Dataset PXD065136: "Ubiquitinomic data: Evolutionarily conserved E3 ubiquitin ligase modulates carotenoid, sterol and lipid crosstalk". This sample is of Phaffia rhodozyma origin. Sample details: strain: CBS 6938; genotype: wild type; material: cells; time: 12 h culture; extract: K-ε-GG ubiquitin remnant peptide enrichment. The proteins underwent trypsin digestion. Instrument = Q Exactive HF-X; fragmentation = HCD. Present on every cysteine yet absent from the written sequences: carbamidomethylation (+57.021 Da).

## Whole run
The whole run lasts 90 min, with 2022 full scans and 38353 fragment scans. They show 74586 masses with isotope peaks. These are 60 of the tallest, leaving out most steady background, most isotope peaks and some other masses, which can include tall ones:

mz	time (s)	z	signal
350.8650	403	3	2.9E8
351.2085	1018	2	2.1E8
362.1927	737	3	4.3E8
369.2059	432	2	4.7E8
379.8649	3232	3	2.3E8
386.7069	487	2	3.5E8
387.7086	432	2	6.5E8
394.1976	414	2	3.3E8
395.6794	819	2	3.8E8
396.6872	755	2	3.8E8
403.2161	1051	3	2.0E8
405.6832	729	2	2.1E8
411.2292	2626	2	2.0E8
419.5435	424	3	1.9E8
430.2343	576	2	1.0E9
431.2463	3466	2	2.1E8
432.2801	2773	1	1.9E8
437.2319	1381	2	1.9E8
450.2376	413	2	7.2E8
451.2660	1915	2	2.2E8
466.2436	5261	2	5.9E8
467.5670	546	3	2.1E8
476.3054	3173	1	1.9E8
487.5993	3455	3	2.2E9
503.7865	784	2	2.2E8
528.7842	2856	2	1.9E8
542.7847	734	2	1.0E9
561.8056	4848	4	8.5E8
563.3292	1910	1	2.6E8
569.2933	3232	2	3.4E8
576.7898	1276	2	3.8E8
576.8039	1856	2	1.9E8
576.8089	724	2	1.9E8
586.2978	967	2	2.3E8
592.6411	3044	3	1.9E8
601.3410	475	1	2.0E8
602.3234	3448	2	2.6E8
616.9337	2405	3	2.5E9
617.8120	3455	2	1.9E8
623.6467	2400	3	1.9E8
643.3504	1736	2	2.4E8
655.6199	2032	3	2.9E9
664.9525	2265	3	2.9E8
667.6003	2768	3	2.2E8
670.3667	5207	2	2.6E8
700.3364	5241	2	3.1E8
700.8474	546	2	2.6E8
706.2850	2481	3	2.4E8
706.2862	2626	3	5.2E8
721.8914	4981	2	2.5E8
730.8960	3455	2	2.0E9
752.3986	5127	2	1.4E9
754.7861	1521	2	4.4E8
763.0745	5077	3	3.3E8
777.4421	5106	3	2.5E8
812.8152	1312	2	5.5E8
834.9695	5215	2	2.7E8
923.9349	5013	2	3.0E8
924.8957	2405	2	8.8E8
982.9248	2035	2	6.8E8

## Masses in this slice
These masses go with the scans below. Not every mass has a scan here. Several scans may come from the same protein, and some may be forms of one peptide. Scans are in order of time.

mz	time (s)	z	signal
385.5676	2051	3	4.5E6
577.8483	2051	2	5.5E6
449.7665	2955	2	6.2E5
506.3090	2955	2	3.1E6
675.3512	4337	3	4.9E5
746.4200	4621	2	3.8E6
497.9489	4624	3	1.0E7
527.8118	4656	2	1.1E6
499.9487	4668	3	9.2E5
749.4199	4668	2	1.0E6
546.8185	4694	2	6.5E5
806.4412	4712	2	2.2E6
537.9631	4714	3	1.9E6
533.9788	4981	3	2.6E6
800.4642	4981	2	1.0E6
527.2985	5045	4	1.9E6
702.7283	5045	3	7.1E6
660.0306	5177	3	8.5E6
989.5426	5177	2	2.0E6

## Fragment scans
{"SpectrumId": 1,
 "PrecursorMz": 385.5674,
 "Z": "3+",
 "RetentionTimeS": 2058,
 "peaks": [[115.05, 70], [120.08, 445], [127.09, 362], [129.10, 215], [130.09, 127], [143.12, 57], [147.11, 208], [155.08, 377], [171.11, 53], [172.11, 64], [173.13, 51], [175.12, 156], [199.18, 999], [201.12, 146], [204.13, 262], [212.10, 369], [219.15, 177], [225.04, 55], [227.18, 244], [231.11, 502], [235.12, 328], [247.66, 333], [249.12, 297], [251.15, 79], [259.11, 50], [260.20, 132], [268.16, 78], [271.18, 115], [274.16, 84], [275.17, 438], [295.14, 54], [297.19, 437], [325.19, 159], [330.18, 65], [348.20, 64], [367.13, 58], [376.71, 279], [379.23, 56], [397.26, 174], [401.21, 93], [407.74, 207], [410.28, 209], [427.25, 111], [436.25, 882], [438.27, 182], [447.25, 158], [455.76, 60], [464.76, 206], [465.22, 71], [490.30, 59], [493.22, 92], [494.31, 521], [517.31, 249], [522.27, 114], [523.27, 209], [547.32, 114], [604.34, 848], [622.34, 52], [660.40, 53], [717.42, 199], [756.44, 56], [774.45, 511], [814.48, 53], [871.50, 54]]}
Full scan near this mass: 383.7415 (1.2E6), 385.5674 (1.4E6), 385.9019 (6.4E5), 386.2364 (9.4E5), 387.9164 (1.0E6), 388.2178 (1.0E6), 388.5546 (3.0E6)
Ions assigned:
147.11: y1+
204.13: y2+
275.17: y3+
517.31: y4+
604.34: y5+
717.42: y6+
774.45: y7+
871.50: y8+
436.25: y8++
464.76: y9++
227.18: b2+
438.27: b5+
129.10: y1-H2O+
130.09: y1-NH3+
756.44: y7-H2O+
427.25: y8-H2O++
455.76: y9-H2O++
199.18: a2+
410.28: a5+
127.09: GP-CO internal
143.12: LG-CO internal
155.08: GP internal
171.11: LG internal
173.13: LS-CO internal
201.12: LS internal
212.10: GPG internal
268.16: LGP internal
325.19: LGPG internal
330.18: SK(gg) internal
401.21: SK(gg)A internal
Candidates, best first:
  LLGPGLSK(gg)AGK (99%)

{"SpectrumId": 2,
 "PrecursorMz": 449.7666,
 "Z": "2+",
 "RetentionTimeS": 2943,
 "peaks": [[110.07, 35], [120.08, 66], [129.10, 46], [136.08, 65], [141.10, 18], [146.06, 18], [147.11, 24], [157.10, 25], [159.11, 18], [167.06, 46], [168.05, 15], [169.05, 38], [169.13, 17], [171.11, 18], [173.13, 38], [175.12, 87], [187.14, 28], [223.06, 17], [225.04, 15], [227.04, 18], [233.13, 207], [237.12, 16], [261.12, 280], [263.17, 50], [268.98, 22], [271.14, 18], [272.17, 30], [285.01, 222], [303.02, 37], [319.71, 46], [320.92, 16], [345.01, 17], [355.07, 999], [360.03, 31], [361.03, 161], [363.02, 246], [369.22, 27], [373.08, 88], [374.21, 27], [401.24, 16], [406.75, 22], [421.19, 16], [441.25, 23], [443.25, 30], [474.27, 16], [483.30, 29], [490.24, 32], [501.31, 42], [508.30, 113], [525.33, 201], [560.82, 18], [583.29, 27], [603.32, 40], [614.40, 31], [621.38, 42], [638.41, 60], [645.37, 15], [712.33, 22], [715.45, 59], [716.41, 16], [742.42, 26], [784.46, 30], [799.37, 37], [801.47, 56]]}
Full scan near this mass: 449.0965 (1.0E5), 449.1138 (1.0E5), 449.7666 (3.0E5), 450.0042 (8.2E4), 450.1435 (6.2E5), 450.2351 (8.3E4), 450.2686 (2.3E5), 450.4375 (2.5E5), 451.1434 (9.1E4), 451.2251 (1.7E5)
Ions assigned:
175.12: y1+
272.17: y2+
525.33: y4+
263.17: y4++
638.41: y5+
319.71: y5++
801.47: y6+
401.24: y6++
261.12: b2+
374.21: b3+
508.30: y4-NH3+
621.38: y5-NH3+
233.13: a2+
441.25: p-NH3++
136.08: imm(Y)
Candidates, best first:
  PYIPRPR (95%)

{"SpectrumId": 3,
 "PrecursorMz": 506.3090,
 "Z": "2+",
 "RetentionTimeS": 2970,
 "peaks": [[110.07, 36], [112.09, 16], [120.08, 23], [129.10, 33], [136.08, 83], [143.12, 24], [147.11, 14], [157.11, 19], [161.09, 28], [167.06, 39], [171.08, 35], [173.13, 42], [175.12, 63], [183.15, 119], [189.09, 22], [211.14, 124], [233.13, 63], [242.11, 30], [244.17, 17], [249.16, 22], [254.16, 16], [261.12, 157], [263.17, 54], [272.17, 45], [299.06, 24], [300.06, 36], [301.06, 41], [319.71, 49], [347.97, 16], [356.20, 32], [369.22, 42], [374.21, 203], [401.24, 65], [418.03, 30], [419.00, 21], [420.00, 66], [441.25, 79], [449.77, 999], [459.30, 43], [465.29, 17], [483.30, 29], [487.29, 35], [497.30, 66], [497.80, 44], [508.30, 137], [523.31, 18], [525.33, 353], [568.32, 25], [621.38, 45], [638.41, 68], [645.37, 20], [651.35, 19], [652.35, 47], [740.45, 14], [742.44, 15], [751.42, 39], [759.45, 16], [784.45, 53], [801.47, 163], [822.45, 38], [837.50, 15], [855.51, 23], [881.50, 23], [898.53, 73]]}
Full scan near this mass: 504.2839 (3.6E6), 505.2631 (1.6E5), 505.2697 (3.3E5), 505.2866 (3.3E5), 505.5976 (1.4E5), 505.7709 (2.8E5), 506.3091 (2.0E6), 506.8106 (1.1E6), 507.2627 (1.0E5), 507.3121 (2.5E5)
Against scan 2, this peptide measures about 113.08 Da heavier. The two peak together, so the shorter may have broken off the longer in the ion source. The peaks in common include that scan's y1+, y2+, y4+, y4++, y5+, y5++, y6+ and y6++. Shifted by that mass: that scan's b2+ to 374.21 (b3+ here), b3+ to 487.29 (b4+ here).
Ions assigned:
175.12: y1+
272.17: y2+
525.33: y4+
263.17: y4++
638.41: y5+
319.71: y5++
801.47: y6+
401.24: y6++
898.53: y7+
449.77: y7++
211.14: b2+
374.21: b3+
487.29: b4+
740.45: b6+
837.50: b7+
157.11: y1-H2O+
254.16: y2-H2O+
508.30: y4-NH3+
621.38: y5-NH3+
784.45: y6-NH3+
881.50: y7-NH3+
441.25: y7-NH3++
356.20: b3-H2O+
183.15: a2+
459.30: a4+
497.30: p-H2O++
497.80: p-NH3++
233.13: PY-CO internal
261.12: PY internal
112.09: imm(R-NH3)
136.08: imm(Y)
Candidates, best first:
  LPYIPRPR (99%)

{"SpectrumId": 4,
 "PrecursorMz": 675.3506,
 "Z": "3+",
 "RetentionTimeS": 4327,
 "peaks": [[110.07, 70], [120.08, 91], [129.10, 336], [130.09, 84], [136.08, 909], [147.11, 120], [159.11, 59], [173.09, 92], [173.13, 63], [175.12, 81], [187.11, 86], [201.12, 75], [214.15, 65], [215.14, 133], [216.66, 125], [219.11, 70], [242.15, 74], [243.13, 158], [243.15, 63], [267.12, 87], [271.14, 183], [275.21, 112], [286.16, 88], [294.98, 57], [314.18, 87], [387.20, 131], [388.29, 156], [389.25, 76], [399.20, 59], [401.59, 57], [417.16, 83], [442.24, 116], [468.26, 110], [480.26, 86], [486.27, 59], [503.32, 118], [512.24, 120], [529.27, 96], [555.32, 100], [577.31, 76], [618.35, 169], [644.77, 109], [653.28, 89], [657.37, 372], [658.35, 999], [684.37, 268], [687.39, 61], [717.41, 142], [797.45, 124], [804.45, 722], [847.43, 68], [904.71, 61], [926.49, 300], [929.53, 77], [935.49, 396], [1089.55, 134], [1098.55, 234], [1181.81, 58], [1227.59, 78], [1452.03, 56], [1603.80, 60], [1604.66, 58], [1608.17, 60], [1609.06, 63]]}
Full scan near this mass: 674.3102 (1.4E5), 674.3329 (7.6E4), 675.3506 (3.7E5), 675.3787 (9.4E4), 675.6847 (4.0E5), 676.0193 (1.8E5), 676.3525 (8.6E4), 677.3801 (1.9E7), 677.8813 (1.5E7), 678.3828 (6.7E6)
Ions assigned:
147.11: y1+
275.21: y2+
388.29: y3+
503.32: y4+
618.35: y5+
717.41: y6+
804.45: y7+
935.49: y8+
1098.55: y9+
1227.59: y10+
314.18: b2+
442.24: b3+
555.32: b4+
684.37: b5+
797.45: b6+
926.49: b7+
1089.55: b8+
129.10: y1-H2O+
130.09: y1-NH3+
159.11: SV-CO internal
187.11: SV internal
214.15: QI-CO internal
215.14: IE-CO internal
242.15: QI internal
243.13: IE internal
417.16: SVDD internal
136.08: imm(Y)
Candidates, best first:
  AK(gg)QIELEYMSVDDLKK (99%)

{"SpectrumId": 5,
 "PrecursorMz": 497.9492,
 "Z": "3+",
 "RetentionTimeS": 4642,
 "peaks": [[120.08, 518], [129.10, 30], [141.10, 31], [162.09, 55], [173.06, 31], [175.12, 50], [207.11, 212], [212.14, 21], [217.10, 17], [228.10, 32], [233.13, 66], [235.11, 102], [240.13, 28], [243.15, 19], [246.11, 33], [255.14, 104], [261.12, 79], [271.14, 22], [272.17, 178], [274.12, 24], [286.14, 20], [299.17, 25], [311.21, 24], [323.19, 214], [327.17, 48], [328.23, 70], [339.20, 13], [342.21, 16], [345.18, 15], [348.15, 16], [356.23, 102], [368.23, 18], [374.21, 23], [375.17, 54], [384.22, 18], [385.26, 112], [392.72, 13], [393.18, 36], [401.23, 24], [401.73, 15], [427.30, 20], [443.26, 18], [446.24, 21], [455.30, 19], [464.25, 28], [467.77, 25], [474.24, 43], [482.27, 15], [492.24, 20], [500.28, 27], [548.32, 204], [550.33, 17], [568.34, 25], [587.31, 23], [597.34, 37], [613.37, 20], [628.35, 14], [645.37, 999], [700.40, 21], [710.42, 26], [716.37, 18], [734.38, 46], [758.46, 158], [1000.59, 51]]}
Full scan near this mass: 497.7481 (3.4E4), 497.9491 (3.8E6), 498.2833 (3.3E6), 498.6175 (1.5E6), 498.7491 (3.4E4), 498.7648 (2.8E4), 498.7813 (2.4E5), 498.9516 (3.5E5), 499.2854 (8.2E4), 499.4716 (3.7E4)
Ions assigned:
175.12: y1+
272.17: y2+
385.26: y3+
548.32: y4+
645.37: y5+
323.19: y5++
758.46: y6+
1000.59: y7+
550.33: y8++
235.11: b2+
393.18: b4+
492.24: b5+
734.38: b6+
255.14: y2-NH3+
368.23: y3-NH3+
628.35: y5-NH3+
217.10: b2-H2O+
274.12: b3-H2O+
375.17: b4-H2O+
474.24: b5-H2O+
716.37: b6-H2O+
464.25: b8-NH3++
207.11: a2+
228.10: SGT-H2O internal
233.13: PY-CO internal
246.11: SGT internal
261.12: PY internal
328.23: K(gg)L-CO internal
342.21: VK(gg) internal
345.18: SGTV internal
356.23: K(gg)L internal
374.21: LPY internal
443.26: TVK(gg) internal
455.30: VK(gg)L internal
500.28: GTVK(gg) internal
120.08: imm(F)
Candidates, best first:
  FSGTVK(gg)LPYIPR (99%)

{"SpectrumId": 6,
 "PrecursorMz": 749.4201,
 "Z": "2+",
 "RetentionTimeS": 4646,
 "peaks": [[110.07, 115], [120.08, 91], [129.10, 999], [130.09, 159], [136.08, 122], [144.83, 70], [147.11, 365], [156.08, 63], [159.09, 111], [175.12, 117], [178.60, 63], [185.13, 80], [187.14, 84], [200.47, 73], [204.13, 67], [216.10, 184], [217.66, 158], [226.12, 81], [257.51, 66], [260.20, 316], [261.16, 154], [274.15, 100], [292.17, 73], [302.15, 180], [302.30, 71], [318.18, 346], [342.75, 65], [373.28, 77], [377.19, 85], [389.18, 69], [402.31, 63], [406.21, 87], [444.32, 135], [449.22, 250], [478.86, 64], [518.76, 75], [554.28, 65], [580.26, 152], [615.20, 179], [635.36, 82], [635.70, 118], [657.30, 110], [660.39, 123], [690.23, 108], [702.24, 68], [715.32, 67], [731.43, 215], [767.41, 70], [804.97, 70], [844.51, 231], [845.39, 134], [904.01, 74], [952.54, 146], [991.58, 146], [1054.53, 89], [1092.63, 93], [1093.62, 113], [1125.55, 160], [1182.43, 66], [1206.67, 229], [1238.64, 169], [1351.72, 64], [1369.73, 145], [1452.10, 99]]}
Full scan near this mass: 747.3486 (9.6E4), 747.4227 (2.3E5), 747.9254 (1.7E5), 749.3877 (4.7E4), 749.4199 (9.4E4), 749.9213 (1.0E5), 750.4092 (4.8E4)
Ions assigned:
147.11: y1+
260.20: y2+
373.28: y3+
444.32: y4+
660.39: y6+
731.43: y7+
844.51: y8+
991.58: y9+
1092.63: y10+
1206.67: y11+
1369.73: y12+
292.17: b2+
406.21: b3+
767.41: b6+
1054.53: b9+
1125.55: b10+
1238.64: b11+
1351.72: b12+
129.10: y1-H2O+
130.09: y1-NH3+
274.15: b2-H2O+
389.18: b3-NH3+
518.76: b9-H2O++
554.28: b10-H2O++
185.13: LA internal
216.10: NT internal
120.08: imm(F)
136.08: imm(Y)
Candidates, best first:
  KYNTFLASEALIK (99%)

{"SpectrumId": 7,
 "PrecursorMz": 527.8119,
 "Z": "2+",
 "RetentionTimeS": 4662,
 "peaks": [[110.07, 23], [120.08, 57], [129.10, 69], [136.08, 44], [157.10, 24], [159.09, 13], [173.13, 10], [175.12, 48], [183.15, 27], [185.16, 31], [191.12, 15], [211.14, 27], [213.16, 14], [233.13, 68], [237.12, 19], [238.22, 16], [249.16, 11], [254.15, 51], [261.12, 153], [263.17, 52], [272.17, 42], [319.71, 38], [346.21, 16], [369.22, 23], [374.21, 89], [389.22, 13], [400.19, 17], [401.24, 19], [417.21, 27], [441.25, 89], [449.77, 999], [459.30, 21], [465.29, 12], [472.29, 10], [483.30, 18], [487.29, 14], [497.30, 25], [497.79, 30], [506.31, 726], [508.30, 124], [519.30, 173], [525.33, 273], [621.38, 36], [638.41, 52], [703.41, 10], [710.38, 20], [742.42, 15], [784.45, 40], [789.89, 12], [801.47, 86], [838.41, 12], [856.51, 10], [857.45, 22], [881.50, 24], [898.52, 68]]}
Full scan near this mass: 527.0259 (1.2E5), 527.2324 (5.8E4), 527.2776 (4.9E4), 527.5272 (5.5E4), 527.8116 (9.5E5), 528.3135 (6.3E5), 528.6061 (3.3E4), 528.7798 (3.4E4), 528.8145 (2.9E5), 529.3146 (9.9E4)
Against scan 3, the neutral mass is about 43.01 Da heavier. The peaks in common include scan 3's y4+, y4++, y5+, y5++, y6+, y6++, y7+ and y7++. Moved by the same mass: that scan's b2+ to 254.15, b3+ to 417.21.
Ions assigned:
175.12: y1+
272.17: y2+
525.33: y4+
263.17: y4++
638.41: y5+
319.71: y5++
801.47: y6+
401.24: y6++
898.52: y7+
449.77: y7++
157.10: b1+
254.15: b2+
417.21: b3+
508.30: y4-NH3+
621.38: y5-NH3+
784.45: y6-NH3+
881.50: y7-NH3+
441.25: y7-NH3++
129.10: a1+
389.22: a3+
519.30: p-NH3++
183.15: IP-CO internal
211.14: IP internal
233.13: PY-CO internal
261.12: PY internal
374.21: PYI internal
136.08: imm(Y)
Candidates, best first:
  (carb)-LPYIPRPR (85%)

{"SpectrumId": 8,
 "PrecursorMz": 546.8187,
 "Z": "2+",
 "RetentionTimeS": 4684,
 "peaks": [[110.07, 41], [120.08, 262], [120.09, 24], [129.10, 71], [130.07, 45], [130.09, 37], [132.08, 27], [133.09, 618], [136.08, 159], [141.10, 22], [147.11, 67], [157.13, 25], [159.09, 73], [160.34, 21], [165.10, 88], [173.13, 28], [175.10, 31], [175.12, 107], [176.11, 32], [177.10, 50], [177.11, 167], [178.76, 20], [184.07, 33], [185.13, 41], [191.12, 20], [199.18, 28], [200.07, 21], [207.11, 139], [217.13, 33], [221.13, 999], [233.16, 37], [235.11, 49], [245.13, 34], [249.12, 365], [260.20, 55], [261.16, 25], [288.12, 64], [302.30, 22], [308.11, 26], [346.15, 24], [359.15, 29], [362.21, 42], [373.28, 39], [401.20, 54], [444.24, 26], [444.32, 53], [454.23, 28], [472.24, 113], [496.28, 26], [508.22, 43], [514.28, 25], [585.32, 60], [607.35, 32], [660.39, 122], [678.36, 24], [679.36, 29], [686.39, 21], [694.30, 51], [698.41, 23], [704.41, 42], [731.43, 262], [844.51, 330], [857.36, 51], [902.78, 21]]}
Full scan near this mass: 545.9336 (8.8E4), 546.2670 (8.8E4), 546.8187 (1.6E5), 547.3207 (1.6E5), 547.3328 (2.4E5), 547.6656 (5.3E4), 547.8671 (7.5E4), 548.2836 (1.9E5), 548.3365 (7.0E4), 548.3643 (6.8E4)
Against scan 6, this peptide measures about 405.20 Da lighter. The peaks in common include that scan's y1+, y2+, y3+, y4+, y6+, y7+ and y8+. Shifted by that mass: scan 6's b6+ to 362.21 (b3+ here).
Ions assigned:
147.11: y1+
260.20: y2+
373.28: y3+
444.32: y4+
660.39: y6+
731.43: y7+
844.51: y8+
249.12: b2+
362.21: b3+
129.10: y1-H2O+
130.09: y1-NH3+
221.13: a2+
157.13: LA-CO internal
185.13: LA internal
233.16: FL-CO internal
261.16: FL internal
288.12: ASE internal
359.15: ASEA internal
401.20: LASE internal
120.08: imm(F)
Candidates, best first:
  TFLASEALIK (99%)

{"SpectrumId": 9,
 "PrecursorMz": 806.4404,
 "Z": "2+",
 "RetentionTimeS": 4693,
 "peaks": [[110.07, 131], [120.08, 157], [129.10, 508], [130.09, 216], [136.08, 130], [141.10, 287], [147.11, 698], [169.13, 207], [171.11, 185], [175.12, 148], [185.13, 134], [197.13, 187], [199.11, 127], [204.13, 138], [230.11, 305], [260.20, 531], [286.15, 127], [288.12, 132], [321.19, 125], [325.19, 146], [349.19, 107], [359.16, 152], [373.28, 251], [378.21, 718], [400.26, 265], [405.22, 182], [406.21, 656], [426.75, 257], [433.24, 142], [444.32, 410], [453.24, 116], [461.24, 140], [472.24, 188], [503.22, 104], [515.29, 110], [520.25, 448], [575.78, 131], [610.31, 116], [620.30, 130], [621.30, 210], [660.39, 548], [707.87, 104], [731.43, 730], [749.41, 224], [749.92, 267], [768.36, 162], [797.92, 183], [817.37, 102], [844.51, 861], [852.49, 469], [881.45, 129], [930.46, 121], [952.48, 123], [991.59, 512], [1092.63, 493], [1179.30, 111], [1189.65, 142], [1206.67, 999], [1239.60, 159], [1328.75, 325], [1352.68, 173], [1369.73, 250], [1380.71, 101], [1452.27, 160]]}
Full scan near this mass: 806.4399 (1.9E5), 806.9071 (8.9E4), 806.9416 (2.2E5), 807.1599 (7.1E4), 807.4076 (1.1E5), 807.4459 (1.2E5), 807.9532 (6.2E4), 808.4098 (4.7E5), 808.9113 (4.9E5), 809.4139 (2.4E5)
Compared with scan 6, the neutral mass is about 114.04 Da heavier. The peaks in common include that scan's y4+, y6+, y7+, y8+, y9+, y10+, y11+ and y12+. Moved by the same mass: that scan's b2+ to 406.21, b3+ to 520.25, b6+ to 881.45, b10+ to 1239.60, b11+ to 1352.68.
Ions assigned:
147.11: y1+
260.20: y2+
373.28: y3+
444.32: y4+
660.39: y6+
731.43: y7+
844.51: y8+
991.59: y9+
1092.63: y10+
1206.67: y11+
1369.73: y12+
406.21: b2+
520.25: b3+
621.30: b4+
768.36: b5+
881.45: b6+
952.48: b7+
1239.60: b10+
620.30: b10++
1352.68: b11+
129.10: y1-H2O+
130.09: y1-NH3+
1189.65: y11-NH3+
503.22: b3-NH3+
575.78: b9-H2O++
378.21: a2+
797.92: p-NH3++
185.13: LA internal
288.12: ASE internal
359.16: ASEA internal
433.24: TFLA internal
120.08: imm(F)
136.08: imm(Y)
Candidates, best first:
  K(gg)YNTFLASEALIK (99%)

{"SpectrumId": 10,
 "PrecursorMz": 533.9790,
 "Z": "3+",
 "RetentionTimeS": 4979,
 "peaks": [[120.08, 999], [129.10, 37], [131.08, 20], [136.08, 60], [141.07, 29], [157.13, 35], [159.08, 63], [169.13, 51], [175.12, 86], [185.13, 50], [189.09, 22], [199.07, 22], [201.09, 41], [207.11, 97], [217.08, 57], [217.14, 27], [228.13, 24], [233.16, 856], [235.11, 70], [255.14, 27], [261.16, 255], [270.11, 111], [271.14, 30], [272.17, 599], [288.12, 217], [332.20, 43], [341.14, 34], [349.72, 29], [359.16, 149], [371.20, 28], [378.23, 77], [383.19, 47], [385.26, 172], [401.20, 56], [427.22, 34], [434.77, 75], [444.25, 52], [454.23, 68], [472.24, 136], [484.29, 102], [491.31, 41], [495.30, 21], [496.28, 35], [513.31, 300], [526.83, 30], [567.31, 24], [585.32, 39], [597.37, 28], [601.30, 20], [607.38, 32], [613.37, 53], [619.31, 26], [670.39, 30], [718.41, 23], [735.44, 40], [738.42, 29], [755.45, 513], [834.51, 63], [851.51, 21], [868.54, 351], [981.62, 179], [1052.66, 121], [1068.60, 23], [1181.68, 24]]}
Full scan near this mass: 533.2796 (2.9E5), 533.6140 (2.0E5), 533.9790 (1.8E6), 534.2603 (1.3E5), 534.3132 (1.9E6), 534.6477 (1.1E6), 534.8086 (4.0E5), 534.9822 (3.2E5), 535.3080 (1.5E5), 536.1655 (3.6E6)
Ions assigned:
175.12: y1+
272.17: y2+
385.26: y3+
513.31: y4+
755.45: y5+
378.23: y5++
868.54: y6+
434.77: y6++
981.62: y7+
491.31: y7++
1052.66: y8+
526.83: y8++
670.39: y11++
261.16: b2+
332.20: b3+
619.31: b6+
255.14: y2-NH3+
495.30: y4-H2O+
738.42: y5-NH3+
851.51: y6-NH3+
718.41: y12-NH3++
601.30: b6-H2O+
233.16: a2+
131.08: AS-CO internal
141.07: AS-H2O internal
157.13: LA-CO internal
159.08: AS internal
185.13: LA internal
189.09: SE-CO internal
199.07: SE-H2O internal
201.09: EA internal
217.08: SE internal
270.11: ASE-H2O internal
288.12: ASE internal
359.16: ASEA internal
371.20: K(gg)Q internal
401.20: LASE internal
484.29: IK(gg)Q internal
597.37: LIK(gg)Q internal
120.08: imm(F)
Candidates, best first:
  FLASEALIK(gg)QIPR (99%)

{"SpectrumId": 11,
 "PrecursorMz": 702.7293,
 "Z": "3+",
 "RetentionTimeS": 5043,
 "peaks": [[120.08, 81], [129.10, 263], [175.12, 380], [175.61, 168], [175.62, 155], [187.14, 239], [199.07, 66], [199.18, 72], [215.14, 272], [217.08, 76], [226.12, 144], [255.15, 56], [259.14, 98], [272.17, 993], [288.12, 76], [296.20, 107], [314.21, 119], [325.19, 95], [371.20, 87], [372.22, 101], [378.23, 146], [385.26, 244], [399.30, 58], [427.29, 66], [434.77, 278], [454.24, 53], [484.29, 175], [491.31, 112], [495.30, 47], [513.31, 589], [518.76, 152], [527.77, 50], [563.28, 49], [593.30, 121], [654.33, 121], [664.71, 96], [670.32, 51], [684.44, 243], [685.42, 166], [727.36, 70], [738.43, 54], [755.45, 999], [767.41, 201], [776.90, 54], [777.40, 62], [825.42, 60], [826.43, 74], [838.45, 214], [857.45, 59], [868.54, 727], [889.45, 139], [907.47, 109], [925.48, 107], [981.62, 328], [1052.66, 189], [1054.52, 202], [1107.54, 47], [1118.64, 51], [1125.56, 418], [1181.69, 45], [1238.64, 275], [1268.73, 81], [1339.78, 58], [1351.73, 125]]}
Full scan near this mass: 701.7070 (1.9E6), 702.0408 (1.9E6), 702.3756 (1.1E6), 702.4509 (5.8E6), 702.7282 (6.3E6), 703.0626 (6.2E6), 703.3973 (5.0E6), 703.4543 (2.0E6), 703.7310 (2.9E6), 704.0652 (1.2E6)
Against scan 10, the neutral mass is about 506.25 Da heavier. Recurring here: scan 10's y4+, y5+, y5++, y6+, y6++, y7+, y7++ and y8+. Moved by the same mass: scan 10's b2+ to 767.41 (b6+ here), b3+ to 838.45 (b7+ here), b6+ to 1125.56 (b10+ here).
Ions assigned:
175.12: y1+
272.17: y2+
385.26: y3+
513.31: y4+
755.45: y5+
378.23: y5++
868.54: y6+
434.77: y6++
981.62: y7+
491.31: y7++
1052.66: y8+
1181.69: y9+
1268.73: y10+
1339.78: y11+
654.33: b5+
767.41: b6+
838.45: b7+
925.48: b8+
1054.52: b9+
527.77: b9++
1125.56: b10+
563.28: b10++
1238.64: b11+
1351.73: b12+
255.15: y2-NH3+
495.30: y4-H2O+
738.43: y5-NH3+
907.47: b8-H2O+
454.24: b8-H2O++
518.76: b9-H2O++
1107.54: b10-H2O+
199.07: SE-H2O internal
217.08: SE internal
288.12: ASE internal
371.20: K(gg)Q internal
484.29: IK(gg)Q internal
120.08: imm(F)
Candidates, best first:
  KYNTFLASEALIK(gg)QIPR (99%)

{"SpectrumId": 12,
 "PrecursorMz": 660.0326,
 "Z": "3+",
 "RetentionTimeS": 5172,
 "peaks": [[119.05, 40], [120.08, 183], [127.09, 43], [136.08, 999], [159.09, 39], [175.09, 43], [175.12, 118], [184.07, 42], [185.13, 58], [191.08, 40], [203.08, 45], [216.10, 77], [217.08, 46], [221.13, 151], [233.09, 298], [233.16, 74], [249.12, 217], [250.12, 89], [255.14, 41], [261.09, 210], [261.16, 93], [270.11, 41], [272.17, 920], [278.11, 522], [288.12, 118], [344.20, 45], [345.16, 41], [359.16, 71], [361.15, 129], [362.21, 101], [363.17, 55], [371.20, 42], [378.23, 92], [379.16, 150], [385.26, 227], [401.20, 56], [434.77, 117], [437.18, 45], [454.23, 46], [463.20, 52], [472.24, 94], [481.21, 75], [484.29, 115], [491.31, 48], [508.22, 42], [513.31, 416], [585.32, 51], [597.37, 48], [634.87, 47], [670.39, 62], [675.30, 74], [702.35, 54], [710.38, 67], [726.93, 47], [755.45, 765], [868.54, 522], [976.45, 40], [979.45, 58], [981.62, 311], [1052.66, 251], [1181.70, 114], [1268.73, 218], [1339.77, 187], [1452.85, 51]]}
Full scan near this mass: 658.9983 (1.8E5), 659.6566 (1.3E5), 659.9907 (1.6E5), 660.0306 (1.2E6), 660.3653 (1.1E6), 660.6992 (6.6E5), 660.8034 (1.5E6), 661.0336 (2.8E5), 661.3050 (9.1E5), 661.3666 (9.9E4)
Against scan 11, the neutral mass is about 128.09 Da lighter. The peaks in common include that scan's y6+, y6++, y7+, y7++, y8+, y9+, y10+ and y11+.
Ions assigned:
175.12: y1+
272.17: y2+
385.26: y3+
513.31: y4+
755.45: y5+
378.23: y5++
868.54: y6+
434.77: y6++
981.62: y7+
491.31: y7++
1052.66: y8+
1181.70: y9+
1268.73: y10+
634.87: y10++
1339.77: y11+
670.39: y11++
1452.85: y12+
726.93: y12++
278.11: b2+
379.16: b3+
255.14: y2-NH3+
261.09: b2-NH3+
361.15: b3-H2O+
508.22: b4-H2O+
979.45: b9-H2O+
250.12: a2+
185.13: LA internal
216.10: NT internal
217.08: SE internal
221.13: TF-CO internal
233.16: FL-CO internal
249.12: TF internal
261.16: FL internal
270.11: ASE-H2O internal
288.12: ASE internal
344.20: TFL-H2O internal
345.16: NTF-H2O internal
359.16: ASEA internal
362.21: TFL internal
363.17: NTF internal
371.20: K(gg)Q internal
401.20: LASE internal
484.29: IK(gg)Q internal
597.37: LIK(gg)Q internal
120.08: imm(F)
136.08: imm(Y)
Candidates, best first:
  YNTFLASEALIK(gg)QIPR (99%)

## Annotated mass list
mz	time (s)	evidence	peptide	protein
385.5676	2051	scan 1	LLGPGLSK(gg)AGK	Ribosomal protein (A0A0F7SE76)
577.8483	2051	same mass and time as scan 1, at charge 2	LLGPGLSK(gg)AGK	Ribosomal protein (A0A0F7SE76)
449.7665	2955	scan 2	PYIPRPR	Ribosomal protein (A0A0F7SE76)
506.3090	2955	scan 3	LPYIPRPR	Ribosomal protein (A0A0F7SE76)
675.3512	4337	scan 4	AK(gg)QIELEYMSVDDLKK	Ribosomal protein (A0A0F7SE76)
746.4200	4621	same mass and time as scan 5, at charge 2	FSGTVK(gg)LPYIPR	Ribosomal protein (A0A0F7SE76)
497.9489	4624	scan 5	FSGTVK(gg)LPYIPR	Ribosomal protein (A0A0F7SE76)
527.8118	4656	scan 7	(carb)-LPYIPRPR	Ribosomal protein (A0A0F7SE76)
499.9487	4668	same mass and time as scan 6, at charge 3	KYNTFLASEALIK	Ribosomal protein (A0A0F7SE76)
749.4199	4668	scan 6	KYNTFLASEALIK	Ribosomal protein (A0A0F7SE76)
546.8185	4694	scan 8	TFLASEALIK	Ribosomal protein (A0A0F7SE76)
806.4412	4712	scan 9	K(gg)YNTFLASEALIK	Ribosomal protein (A0A0F7SE76)
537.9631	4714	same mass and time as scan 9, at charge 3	K(gg)YNTFLASEALIK	Ribosomal protein (A0A0F7SE76)
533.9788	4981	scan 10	FLASEALIK(gg)QIPR	Ribosomal protein (A0A0F7SE76)
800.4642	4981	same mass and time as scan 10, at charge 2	FLASEALIK(gg)QIPR	Ribosomal protein (A0A0F7SE76)
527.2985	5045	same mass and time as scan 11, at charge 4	KYNTFLASEALIK(gg)QIPR	Ribosomal protein (A0A0F7SE76)
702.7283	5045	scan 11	KYNTFLASEALIK(gg)QIPR	Ribosomal protein (A0A0F7SE76)
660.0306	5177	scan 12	YNTFLASEALIK(gg)QIPR	Ribosomal protein (A0A0F7SE76)
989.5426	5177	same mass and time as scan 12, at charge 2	YNTFLASEALIK(gg)QIPR	Ribosomal protein (A0A0F7SE76)

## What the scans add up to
- Scans 1, 2, 3, 4, 5, 6, 7, 8, 9, 10, 11 and 12: 10 peptides of Ribosomal protein (A0A0F7SE76, Phaffia rhodozyma). These scans cover residues 51-64, 79-94 and 108-135 of its 219 residues.